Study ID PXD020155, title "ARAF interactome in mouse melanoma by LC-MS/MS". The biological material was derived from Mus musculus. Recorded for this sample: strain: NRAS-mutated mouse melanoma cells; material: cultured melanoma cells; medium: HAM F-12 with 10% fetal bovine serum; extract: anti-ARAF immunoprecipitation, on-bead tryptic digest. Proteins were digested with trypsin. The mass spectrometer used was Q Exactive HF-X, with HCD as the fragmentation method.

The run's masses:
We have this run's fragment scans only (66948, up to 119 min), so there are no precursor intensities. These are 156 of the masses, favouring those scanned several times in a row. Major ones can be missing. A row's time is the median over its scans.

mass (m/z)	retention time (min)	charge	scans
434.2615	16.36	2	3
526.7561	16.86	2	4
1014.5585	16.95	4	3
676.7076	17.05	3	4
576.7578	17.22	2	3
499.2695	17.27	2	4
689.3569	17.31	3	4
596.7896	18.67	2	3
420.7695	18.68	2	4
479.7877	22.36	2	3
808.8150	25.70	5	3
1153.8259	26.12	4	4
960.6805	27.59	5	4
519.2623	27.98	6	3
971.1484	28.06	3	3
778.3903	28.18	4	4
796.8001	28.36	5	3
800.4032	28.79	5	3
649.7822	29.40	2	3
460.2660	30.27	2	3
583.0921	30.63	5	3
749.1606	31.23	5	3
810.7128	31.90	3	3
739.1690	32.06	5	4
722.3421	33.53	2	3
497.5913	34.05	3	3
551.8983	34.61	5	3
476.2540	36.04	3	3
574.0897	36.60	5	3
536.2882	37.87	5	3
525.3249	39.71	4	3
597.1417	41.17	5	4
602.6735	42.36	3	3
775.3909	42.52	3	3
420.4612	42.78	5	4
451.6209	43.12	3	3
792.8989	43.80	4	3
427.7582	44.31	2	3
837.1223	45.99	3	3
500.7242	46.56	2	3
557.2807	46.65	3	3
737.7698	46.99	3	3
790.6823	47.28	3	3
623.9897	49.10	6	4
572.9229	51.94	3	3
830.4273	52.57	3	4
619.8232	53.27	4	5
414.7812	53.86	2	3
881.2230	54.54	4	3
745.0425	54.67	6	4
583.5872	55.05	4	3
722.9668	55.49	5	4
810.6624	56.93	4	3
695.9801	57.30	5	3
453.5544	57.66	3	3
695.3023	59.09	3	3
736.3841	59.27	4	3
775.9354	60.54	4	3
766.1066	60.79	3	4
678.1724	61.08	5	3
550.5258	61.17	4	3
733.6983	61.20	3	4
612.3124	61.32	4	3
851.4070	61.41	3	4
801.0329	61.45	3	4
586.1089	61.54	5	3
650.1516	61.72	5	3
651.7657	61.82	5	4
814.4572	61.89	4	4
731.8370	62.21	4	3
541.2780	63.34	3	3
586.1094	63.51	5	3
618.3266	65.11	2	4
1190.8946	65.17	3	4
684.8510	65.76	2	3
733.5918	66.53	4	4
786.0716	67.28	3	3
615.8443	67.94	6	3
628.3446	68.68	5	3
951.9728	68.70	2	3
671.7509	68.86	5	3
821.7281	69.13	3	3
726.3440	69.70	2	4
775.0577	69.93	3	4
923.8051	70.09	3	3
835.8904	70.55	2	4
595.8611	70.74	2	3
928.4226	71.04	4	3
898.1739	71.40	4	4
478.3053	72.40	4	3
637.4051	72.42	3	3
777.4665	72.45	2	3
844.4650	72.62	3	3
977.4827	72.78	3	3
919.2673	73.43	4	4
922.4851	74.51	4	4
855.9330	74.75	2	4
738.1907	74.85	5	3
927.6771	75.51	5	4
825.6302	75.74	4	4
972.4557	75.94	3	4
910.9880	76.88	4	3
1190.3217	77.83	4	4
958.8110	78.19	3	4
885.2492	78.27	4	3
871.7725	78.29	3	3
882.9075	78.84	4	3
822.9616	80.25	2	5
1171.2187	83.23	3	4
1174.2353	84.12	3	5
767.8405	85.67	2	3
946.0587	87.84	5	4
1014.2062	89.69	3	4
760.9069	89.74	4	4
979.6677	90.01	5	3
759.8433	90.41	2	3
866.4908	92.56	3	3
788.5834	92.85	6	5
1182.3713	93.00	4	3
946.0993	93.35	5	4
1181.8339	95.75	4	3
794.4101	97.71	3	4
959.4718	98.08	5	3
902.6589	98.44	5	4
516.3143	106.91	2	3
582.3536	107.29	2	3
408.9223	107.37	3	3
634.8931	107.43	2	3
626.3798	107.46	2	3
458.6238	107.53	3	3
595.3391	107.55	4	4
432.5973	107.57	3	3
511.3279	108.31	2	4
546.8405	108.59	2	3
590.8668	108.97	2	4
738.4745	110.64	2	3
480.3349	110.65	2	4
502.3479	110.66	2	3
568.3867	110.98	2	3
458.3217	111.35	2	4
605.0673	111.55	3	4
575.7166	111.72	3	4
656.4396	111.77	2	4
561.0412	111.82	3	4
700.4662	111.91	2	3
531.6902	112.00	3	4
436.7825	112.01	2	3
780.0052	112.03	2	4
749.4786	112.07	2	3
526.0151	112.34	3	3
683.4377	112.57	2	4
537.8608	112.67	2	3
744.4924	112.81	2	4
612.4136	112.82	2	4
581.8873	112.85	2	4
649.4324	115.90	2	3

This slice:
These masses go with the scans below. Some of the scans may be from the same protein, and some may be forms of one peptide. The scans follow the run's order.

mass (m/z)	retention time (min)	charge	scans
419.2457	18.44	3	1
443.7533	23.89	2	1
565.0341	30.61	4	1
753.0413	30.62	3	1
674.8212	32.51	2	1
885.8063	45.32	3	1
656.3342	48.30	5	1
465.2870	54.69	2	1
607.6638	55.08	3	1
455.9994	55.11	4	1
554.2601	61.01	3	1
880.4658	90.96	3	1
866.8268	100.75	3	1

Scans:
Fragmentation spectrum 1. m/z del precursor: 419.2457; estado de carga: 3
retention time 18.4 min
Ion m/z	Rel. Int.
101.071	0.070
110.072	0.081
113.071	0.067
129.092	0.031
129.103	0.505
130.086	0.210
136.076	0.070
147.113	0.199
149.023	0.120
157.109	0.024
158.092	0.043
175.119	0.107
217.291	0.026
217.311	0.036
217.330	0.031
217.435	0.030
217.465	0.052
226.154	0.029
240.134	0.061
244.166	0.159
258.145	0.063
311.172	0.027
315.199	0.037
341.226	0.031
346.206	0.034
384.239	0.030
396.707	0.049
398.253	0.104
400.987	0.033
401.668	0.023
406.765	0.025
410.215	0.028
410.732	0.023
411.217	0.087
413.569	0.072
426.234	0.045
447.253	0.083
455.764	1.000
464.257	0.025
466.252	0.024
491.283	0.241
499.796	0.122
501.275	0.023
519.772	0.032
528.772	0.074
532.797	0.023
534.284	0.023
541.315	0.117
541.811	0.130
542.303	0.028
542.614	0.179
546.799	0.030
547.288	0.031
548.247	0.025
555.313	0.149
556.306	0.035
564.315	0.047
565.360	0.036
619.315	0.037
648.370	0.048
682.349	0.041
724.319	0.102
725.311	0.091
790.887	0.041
ID: RGRVLVNDAQK
Confidence in the match: 0.99
Alternatives: n/a
From: Transcription intermediary factor 1-beta (Trim28, Q62318)
Marked peaks:
m/z 101.071: immonium Q
m/z 129.103: y1-H2O
m/z 130.086: y1-NH3
m/z 147.113: y1
m/z 258.145: y2-NH3
m/z 341.226: b6 2+
m/z 346.206: y3
m/z 398.253: b7 2+
m/z 413.569: p-NH3 3+
m/z 447.253: b8-NH3 2+
m/z 455.764: b8 2+
m/z 491.283: b9 2+
m/z 541.315: y10-H2O 2+
m/z 546.799: b10-NH3 2+
m/z 555.313: b10 2+
m/z 565.360: b5-NH3

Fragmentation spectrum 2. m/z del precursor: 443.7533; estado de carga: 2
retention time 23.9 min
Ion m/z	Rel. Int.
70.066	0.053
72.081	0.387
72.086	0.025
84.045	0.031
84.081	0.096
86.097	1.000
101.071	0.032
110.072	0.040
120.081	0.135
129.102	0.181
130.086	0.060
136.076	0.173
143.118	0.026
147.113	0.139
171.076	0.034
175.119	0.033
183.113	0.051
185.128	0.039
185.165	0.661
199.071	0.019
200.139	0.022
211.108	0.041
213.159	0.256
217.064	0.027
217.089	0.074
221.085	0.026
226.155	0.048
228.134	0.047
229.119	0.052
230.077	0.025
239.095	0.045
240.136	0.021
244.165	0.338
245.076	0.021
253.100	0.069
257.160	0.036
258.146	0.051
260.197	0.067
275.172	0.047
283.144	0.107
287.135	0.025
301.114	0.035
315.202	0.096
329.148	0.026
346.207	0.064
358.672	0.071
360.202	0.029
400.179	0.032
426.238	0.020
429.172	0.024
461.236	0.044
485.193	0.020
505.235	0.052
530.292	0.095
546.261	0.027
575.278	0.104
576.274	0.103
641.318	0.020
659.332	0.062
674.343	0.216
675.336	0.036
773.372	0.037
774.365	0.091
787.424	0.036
ID: VLVNDAQK
Confidence in the match: 0.99
Alternatives: n/a
From: Transcription intermediary factor 1-beta (Trim28, Q62318)
Marked peaks:
m/z 72.081: immonium V
m/z 84.045: immonium Q-NH3
m/z 84.081: immonium K-NH3
m/z 86.097: immonium L/I
m/z 101.071: immonium Q
m/z 129.102: y1-H2O
m/z 130.086: y1-NH3
m/z 147.113: y1
m/z 185.165: a2
m/z 213.159: b2
m/z 230.077: int. ND
m/z 257.160: y2-H2O
m/z 258.146: y2-NH3
m/z 275.172: y2
m/z 301.114: int. NDA
m/z 329.148: int. VND
m/z 346.207: y3
m/z 400.179: int. VNDA
m/z 429.172: int. NDAQ
m/z 461.236: y4
m/z 575.278: y5
m/z 674.343: y6
m/z 787.424: y7

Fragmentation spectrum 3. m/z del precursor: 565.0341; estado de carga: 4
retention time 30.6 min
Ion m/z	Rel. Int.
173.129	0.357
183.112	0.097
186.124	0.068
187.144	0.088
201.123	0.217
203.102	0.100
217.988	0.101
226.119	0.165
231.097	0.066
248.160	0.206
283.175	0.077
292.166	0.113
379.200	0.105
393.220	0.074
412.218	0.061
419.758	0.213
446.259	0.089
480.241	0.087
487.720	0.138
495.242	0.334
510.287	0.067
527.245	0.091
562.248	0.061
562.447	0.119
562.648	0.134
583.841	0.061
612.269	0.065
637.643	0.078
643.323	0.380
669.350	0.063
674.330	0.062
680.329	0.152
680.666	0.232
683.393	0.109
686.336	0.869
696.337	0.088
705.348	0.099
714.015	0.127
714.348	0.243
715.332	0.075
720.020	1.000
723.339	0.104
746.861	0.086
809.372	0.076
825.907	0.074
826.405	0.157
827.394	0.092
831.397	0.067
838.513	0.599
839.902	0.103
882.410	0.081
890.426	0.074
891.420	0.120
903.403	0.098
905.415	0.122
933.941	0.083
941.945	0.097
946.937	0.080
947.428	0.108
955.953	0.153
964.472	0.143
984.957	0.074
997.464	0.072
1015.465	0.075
ID: VTEGQQERLERQHWTMTK
Confidence in the match: 0.90
Alternatives: n/a
From: Transcription intermediary factor 1-beta (Trim28, Q62318)
Marked peaks:
m/z 173.129: a2
m/z 183.112: b2-H2O
m/z 201.123: b2
m/z 248.160: y2
m/z 379.200: y3
m/z 643.323: y15 3+
m/z 686.336: y16 3+
m/z 720.020: y17 3+
m/z 964.472: y15 2+

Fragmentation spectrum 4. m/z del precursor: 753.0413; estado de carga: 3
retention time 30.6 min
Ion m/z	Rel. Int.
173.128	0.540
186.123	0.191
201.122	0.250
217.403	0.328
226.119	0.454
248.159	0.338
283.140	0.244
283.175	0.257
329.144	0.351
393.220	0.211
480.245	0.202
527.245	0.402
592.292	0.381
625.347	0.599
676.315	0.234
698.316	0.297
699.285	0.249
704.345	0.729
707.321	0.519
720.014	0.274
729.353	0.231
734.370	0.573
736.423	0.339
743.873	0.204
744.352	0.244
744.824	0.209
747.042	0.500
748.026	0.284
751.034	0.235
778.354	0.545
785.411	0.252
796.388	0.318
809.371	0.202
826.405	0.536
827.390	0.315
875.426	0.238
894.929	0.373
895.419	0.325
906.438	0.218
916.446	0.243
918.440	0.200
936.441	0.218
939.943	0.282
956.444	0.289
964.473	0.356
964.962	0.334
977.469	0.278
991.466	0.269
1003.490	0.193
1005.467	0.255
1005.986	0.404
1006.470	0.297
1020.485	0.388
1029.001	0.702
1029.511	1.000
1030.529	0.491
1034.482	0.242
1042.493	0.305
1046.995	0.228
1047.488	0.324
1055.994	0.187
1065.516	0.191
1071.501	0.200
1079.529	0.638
Same neutral mass as scan 3, in a different charge state and at about the same time. Shared peaks include that scan's b2, y2, y15 2+ and y17 3+.
ID: VTEGQQERLERQHWTMTK
Confidence in the match: 0.90
Alternatives: n/a
From: Transcription intermediary factor 1-beta (Trim28, Q62318)
Marked peaks:
m/z 173.128: a2
m/z 201.122: b2
m/z 248.159: y2
m/z 480.245: y4
m/z 720.014: y17 3+
m/z 734.370: y11-H2O 2+
m/z 747.042: p-H2O 3+
m/z 796.388: b13 2+
m/z 939.943: b15 2+
m/z 964.473: y15 2+
m/z 1005.467: b16 2+
m/z 1020.485: y16-NH3 2+
m/z 1029.001: y16 2+
m/z 1029.511: y16 2+ iso1
m/z 1046.995: b17-H2O 2+
m/z 1047.488: b17-NH3 2+
m/z 1055.994: b17 2+
m/z 1079.529: y17 2+

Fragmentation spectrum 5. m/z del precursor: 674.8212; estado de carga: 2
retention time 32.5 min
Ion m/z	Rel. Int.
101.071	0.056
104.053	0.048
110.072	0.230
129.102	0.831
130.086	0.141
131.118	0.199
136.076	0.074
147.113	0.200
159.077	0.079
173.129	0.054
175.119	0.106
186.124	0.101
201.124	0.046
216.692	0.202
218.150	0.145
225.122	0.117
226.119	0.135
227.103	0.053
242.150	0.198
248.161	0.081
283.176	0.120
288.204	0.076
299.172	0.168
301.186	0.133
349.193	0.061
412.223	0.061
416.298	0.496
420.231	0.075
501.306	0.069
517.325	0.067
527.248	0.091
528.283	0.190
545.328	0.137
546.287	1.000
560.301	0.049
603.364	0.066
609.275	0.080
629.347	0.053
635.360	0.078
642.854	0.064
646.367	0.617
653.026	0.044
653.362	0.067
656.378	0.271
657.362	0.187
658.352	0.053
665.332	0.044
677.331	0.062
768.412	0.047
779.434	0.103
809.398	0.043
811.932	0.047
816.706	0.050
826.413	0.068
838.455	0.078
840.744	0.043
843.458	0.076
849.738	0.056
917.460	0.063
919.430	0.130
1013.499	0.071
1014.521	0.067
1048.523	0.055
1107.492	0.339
ID: LQGMNQEQAMAK
Confidence in the match: 0.99
Alternatives: n/a
From: Unconventional myosin-X (Myo10, F8VQB6)
Marked peaks:
m/z 101.071: immonium Q
m/z 104.053: immonium M
m/z 129.102: y1-H2O
m/z 130.086: y1-NH3
m/z 147.113: y1
m/z 201.124: y2-NH3
m/z 218.150: y2
m/z 225.122: b2-NH3
m/z 242.150: b2
m/z 299.172: b3
m/z 349.193: y3
m/z 420.231: y4
m/z 609.275: y11-H2O 2+
m/z 677.331: y6
m/z 919.430: y8
m/z 1107.492: y10

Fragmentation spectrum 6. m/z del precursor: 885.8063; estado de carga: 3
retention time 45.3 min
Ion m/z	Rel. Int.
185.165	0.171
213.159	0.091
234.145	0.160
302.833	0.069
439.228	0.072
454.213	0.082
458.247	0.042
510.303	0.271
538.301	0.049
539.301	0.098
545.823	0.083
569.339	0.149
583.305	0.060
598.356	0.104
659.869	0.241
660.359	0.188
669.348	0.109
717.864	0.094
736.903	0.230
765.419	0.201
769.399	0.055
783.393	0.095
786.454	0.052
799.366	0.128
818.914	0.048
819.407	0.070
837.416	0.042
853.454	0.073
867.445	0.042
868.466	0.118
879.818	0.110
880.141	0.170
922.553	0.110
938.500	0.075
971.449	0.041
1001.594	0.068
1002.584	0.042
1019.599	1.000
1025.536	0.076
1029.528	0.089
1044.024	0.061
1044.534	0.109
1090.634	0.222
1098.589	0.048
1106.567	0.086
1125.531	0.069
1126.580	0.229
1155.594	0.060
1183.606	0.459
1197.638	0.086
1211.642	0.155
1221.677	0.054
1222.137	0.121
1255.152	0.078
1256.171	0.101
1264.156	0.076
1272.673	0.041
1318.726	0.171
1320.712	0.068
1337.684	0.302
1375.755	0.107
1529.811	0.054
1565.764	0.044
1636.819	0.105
ID: IVAERPGTNSTGPGPMAPPRAPGPLSK
Confidence in the match: 0.99
Alternatives: n/a
From: Transcription intermediary factor 1-beta (Trim28, Q62318)
Marked peaks:
m/z 185.165: a2
m/z 213.159: b2
m/z 234.145: y2
m/z 454.213: int. PGPMA
m/z 510.303: y10 2+
m/z 545.823: y11 2+
m/z 569.339: b5
m/z 583.305: b12-H2O 2+
m/z 598.356: y6
m/z 659.869: y13 2+
m/z 669.348: b14 2+
m/z 717.864: b15 2+
m/z 736.903: y15 2+
m/z 765.419: y16 2+
m/z 783.393: b16 2+
m/z 818.914: b17 2+
m/z 867.445: b18 2+
m/z 880.141: p-NH3 3+
m/z 922.553: y9
m/z 938.500: b9
m/z 1001.594: y10-H2O
m/z 1002.584: y10-NH3
m/z 1019.599: y10
m/z 1025.536: b10
m/z 1029.528: b21 2+
m/z 1044.024: y22 2+
m/z 1044.534: y22 2+ iso1
m/z 1090.634: y11
m/z 1098.589: a11
m/z 1106.567: b23 2+
m/z 1126.580: b11
m/z 1183.606: b12
m/z 1211.642: b25 2+
m/z 1221.677: y12
m/z 1222.137: y25 2+
m/z 1255.152: b26 2+
m/z 1318.726: y13
m/z 1337.684: b14
m/z 1375.755: y14
m/z 1529.811: y16
m/z 1565.764: b16
m/z 1636.819: b17

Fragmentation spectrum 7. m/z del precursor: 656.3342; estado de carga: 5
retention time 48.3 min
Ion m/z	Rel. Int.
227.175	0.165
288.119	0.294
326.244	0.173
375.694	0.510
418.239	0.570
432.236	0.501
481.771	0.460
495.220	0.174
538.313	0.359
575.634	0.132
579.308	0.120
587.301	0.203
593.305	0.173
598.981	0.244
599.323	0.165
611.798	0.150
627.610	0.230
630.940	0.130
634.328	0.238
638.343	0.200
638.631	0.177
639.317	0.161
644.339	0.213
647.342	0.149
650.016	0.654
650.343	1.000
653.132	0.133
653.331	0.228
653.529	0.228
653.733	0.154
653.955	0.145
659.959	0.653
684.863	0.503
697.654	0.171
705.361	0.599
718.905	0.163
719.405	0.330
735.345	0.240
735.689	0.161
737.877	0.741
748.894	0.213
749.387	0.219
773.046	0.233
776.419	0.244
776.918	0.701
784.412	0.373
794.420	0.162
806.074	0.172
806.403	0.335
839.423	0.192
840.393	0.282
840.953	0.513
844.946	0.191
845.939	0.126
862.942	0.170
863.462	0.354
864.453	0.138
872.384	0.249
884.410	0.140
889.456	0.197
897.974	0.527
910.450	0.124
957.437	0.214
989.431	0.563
ID: no confident match

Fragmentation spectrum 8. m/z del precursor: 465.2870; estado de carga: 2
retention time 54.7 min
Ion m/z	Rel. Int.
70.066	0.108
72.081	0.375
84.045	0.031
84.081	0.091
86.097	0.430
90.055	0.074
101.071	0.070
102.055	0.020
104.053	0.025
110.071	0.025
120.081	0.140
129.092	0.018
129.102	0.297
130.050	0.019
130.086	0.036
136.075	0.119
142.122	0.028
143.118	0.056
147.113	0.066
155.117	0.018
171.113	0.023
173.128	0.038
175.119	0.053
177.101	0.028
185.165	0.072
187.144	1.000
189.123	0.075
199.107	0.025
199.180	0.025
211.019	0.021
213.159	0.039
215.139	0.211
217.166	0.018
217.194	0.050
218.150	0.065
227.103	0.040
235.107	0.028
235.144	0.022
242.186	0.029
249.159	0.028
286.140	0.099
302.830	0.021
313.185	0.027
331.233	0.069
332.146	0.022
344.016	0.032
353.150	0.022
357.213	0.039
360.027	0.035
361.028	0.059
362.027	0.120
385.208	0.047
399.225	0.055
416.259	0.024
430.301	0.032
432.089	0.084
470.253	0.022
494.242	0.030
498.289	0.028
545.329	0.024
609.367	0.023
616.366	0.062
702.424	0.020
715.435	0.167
ID: TIVADVLAK
Confidence in the match: 0.99
Alternatives: n/a
From: Unconventional myosin-X (Myo10, F8VQB6)
Marked peaks:
m/z 72.081: immonium V
m/z 84.081: immonium K-NH3
m/z 86.097: immonium L/I
m/z 129.102: y1-H2O
m/z 130.086: y1-NH3
m/z 143.118: int. VA-CO
m/z 147.113: y1
m/z 171.113: int. VA
m/z 185.165: int. IV-CO
m/z 187.144: a2
m/z 213.159: int. IV
m/z 215.139: b2
m/z 218.150: y2
m/z 286.140: int. VAD
m/z 331.233: y3
m/z 385.208: int. VADV
m/z 399.225: int. IVAD
m/z 430.301: y4
m/z 545.329: y5
m/z 616.366: y6
m/z 715.435: y7

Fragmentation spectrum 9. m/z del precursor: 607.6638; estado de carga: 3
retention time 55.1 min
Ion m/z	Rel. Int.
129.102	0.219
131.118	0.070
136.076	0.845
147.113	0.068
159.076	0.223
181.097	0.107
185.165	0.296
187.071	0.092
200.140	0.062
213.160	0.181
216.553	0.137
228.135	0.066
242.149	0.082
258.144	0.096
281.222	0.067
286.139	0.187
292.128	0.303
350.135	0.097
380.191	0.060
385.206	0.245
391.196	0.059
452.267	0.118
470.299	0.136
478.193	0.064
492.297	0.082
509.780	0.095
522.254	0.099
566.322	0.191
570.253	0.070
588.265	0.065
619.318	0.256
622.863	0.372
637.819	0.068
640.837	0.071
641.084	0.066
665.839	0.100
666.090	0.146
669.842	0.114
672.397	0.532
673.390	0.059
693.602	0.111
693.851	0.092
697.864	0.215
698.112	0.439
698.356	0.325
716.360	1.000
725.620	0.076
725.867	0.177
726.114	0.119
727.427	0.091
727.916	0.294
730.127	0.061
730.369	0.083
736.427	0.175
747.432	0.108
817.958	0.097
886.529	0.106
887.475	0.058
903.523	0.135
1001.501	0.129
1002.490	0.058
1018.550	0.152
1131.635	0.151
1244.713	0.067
ID: DAYQVILDGVKGGTKEK
Confidence in the match: 0.99
Alternatives: n/a
From: Apoptosis inhibitor 5 (Api5, O35841)
Marked peaks:
m/z 129.102: y1-H2O
m/z 136.076: immonium Y
m/z 147.113: y1
m/z 159.076: a2
m/z 187.071: b2
m/z 258.144: y2-H2O
m/z 286.139: int. LDG
m/z 350.135: b3
m/z 385.206: int. LDGV
m/z 391.196: int. YQV
m/z 452.267: y9 2+
m/z 478.193: b4
m/z 509.780: y10 2+
m/z 566.322: y11 2+
m/z 622.863: y12 2+
m/z 672.397: y13 2+
m/z 727.427: y14-H2O 2+
m/z 727.916: y14-NH3 2+
m/z 736.427: y14 2+
m/z 747.432: y7
m/z 817.958: y15 2+
m/z 903.523: y9
m/z 1018.550: y10
m/z 1131.635: y11
m/z 1244.713: y12

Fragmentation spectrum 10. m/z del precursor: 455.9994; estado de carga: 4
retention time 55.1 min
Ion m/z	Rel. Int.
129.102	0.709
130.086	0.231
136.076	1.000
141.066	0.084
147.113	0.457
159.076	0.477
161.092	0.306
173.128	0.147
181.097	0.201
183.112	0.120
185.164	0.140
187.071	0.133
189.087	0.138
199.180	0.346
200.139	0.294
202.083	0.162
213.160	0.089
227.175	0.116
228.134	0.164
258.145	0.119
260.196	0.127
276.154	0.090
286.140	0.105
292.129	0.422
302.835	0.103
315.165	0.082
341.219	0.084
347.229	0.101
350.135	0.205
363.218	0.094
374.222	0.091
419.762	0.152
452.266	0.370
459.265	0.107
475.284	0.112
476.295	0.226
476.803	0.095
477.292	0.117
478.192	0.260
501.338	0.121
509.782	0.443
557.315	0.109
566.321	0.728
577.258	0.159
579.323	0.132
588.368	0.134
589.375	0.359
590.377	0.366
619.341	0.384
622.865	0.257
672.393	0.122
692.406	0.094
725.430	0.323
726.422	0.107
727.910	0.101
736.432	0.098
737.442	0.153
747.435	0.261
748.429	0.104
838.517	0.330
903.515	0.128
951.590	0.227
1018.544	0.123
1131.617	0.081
Same neutral mass as scan 9, at another charge and at about the same time. Recurring here: that scan's y9 2+, y10, y10 2+, y11, y11 2+, y12 2+, y13 2+ and y14 2+.
ID: DAYQVILDGVKGGTKEK
Confidence in the match: 0.99
Alternatives: n/a
From: Apoptosis inhibitor 5 (Api5, O35841)
Marked peaks:
m/z 129.102: y1-H2O
m/z 130.086: y1-NH3
m/z 136.076: immonium Y
m/z 147.113: y1
m/z 159.076: a2
m/z 185.164: int. VI-CO
m/z 187.071: b2
m/z 199.180: int. IL-CO
m/z 200.139: int. QV-CO
m/z 213.160: int. VI
m/z 227.175: int. IL
m/z 228.134: int. QV
m/z 258.145: y2-H2O
m/z 276.154: y2
m/z 286.140: int. LDG
m/z 292.129: int. YQ
m/z 341.219: int. QVI
m/z 350.135: b3
m/z 374.222: y7 2+
m/z 452.266: y9 2+
m/z 478.192: b4
m/z 509.782: y10 2+
m/z 557.315: y11-H2O 2+
m/z 566.321: y11 2+
m/z 577.258: b5
m/z 619.341: y6
m/z 622.865: y12 2+
m/z 672.393: y13 2+
m/z 727.910: y14-NH3 2+
m/z 736.432: y14 2+
m/z 747.435: y7
m/z 903.515: y9
m/z 1018.544: y10
m/z 1131.617: y11

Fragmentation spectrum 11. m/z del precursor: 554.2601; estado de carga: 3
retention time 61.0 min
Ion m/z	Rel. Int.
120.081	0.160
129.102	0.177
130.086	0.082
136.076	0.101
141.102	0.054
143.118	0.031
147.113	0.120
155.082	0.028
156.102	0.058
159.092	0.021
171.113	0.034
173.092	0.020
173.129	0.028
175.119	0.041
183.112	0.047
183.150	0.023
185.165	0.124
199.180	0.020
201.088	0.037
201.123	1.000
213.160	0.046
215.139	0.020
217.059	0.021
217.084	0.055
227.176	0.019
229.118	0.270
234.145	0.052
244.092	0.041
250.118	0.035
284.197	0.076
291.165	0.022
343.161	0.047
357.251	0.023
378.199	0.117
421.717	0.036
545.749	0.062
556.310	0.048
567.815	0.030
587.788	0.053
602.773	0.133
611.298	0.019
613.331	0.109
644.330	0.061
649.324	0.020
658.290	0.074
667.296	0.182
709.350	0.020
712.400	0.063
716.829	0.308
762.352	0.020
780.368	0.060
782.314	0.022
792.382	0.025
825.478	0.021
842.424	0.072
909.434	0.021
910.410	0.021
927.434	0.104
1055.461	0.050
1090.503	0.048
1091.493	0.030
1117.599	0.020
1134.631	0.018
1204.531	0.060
ID: DIVENYFMRDSGSK
Confidence in the match: 0.99
Alternatives: n/a
From: Transcription intermediary factor 1-beta (Trim28, Q62318)
Marked peaks:
m/z 120.081: immonium F
m/z 129.102: y1-H2O
m/z 130.086: y1-NH3
m/z 136.076: immonium Y
m/z 147.113: y1
m/z 185.165: int. IV-CO
m/z 201.123: a2
m/z 213.160: int. IV
m/z 229.118: b2
m/z 234.145: y2
m/z 244.092: int. EN
m/z 291.165: y3
m/z 343.161: int. VEN
m/z 378.199: y4
m/z 545.749: y9 2+
m/z 602.773: y10 2+
m/z 649.324: y6
m/z 658.290: y11-H2O 2+
m/z 667.296: y11 2+
m/z 716.829: y12 2+
m/z 762.352: y7-H2O
m/z 780.368: y7
m/z 909.434: y8-H2O
m/z 910.410: y8-NH3
m/z 927.434: y8
m/z 1090.503: y9
m/z 1204.531: y10
Probable co-eluting peptide: GILLVGPPGTGK (2+), giving b2 171.113, b3 284.197, y6 556.310, y7 613.331, y8 712.400, y9 825.478

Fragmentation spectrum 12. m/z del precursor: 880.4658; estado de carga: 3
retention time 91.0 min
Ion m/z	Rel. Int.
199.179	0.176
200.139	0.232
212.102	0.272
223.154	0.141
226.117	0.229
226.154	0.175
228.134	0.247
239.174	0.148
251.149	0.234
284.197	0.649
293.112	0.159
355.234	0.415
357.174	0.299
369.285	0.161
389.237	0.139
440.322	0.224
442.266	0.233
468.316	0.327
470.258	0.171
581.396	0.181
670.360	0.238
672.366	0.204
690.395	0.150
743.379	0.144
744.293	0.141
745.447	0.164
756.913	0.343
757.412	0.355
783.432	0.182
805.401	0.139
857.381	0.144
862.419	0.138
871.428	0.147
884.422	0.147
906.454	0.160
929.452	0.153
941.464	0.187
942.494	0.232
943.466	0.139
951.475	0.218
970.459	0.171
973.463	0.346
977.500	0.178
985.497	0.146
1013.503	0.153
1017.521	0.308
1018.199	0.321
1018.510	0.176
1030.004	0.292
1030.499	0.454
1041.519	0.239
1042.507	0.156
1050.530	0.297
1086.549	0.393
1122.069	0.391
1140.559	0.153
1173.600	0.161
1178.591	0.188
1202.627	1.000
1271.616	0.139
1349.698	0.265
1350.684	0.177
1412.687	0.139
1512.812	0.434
ID: LGLLALINEESHFPQATDSTLLEK
Confidence in the match: 0.90
Alternatives: n/a
From: Unconventional myosin-X (Myo10, F8VQB6)
Marked peaks:
m/z 284.197: b3
m/z 355.234: int. GLLA
m/z 357.174: int. INE
m/z 389.237: y3
m/z 440.322: a5
m/z 468.316: b5
m/z 470.258: int. LINE
m/z 581.396: b6
m/z 690.395: y6
m/z 973.463: y17 2+
m/z 977.500: y9
m/z 1030.004: y18 2+
m/z 1030.499: y18 2+ iso1
m/z 1086.549: y19 2+
m/z 1122.069: y20 2+
m/z 1173.600: b22-H2O 2+
m/z 1178.591: y21 2+
m/z 1202.627: y11
m/z 1349.698: y12

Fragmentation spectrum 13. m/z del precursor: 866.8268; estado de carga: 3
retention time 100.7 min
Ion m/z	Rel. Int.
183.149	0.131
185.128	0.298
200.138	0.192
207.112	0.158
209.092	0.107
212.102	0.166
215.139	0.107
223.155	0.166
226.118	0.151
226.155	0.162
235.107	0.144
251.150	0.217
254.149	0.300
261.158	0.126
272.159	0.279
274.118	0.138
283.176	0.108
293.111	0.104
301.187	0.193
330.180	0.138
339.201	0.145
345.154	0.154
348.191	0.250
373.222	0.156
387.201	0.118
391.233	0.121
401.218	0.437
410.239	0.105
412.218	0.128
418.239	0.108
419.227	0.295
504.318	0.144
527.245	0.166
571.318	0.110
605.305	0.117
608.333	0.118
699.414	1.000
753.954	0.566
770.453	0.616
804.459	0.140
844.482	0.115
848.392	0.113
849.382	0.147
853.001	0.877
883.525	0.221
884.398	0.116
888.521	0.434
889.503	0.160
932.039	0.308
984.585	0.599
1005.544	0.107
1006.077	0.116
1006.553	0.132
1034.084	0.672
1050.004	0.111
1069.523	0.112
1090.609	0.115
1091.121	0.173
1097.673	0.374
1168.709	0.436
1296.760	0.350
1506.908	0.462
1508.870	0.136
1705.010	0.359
ID: ALSFLGFSAPTPIQALTLAPAIRDK
Confidence in the match: 0.99
Alternatives: n/a
From: ATP-dependent RNA helicase DDX24 (Ddx24, Q9ESV0)
Marked peaks:
m/z 185.128: b2
m/z 207.112: int. SF-CO
m/z 215.139: int. LT
m/z 235.107: int. SF
m/z 254.149: b3-H2O
m/z 261.158: int. FL
m/z 272.159: b3
m/z 330.180: int. LSF-H2O
m/z 339.201: int. PIQ
m/z 348.191: int. LSF
m/z 391.233: a4
m/z 401.218: b4-H2O
m/z 410.239: int. PIQA
m/z 418.239: y3
m/z 419.227: b4
m/z 571.318: b6-H2O
m/z 699.414: y6
m/z 753.954: y14 2+
m/z 770.453: y7
m/z 844.482: y16-NH3 2+
m/z 853.001: y16 2+
m/z 883.525: y8
m/z 888.521: y17 2+
m/z 932.039: y18 2+
m/z 984.585: y9
m/z 1034.084: y20 2+
m/z 1090.609: y21 2+
m/z 1097.673: y10
m/z 1168.709: y11
m/z 1296.760: y12
m/z 1506.908: y14
m/z 1705.010: y16

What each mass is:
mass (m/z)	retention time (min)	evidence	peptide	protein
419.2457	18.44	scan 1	RGRVLVNDAQK	Trim28
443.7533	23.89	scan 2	VLVNDAQK	Trim28
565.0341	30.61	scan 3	VTEGQQERLERQHWTMTK	Trim28
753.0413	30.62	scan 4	VTEGQQERLERQHWTMTK	Trim28
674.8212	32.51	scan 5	LQGMNQEQAMAK	Myo10
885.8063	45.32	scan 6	IVAERPGTNSTGPGPMAPPRAPGPLSK	Trim28
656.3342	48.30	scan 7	no label	-
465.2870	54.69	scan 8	TIVADVLAK	Myo10
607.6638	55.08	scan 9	DAYQVILDGVKGGTKEK	Api5
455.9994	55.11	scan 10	DAYQVILDGVKGGTKEK	Api5
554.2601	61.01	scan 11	DIVENYFMRDSGSK	Trim28
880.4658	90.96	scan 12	LGLLALINEESHFPQATDSTLLEK	Myo10
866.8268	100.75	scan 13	ALSFLGFSAPTPIQALTLAPAIRDK	Ddx24

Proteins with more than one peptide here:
- Scans 1, 2, 3, 4, 6 and 11: 5 peptides of Transcription intermediary factor 1-beta (Trim28, Q62318). These scans cover residues 129-142, 310-338 and 409-435 of its 834 residues.
- Scans 5, 8 and 12: 3 peptides of Unconventional myosin-X (Myo10, F8VQB6). These scans cover residues 500-523, 1763-1771 and 1935-1946 of its 2062 residues.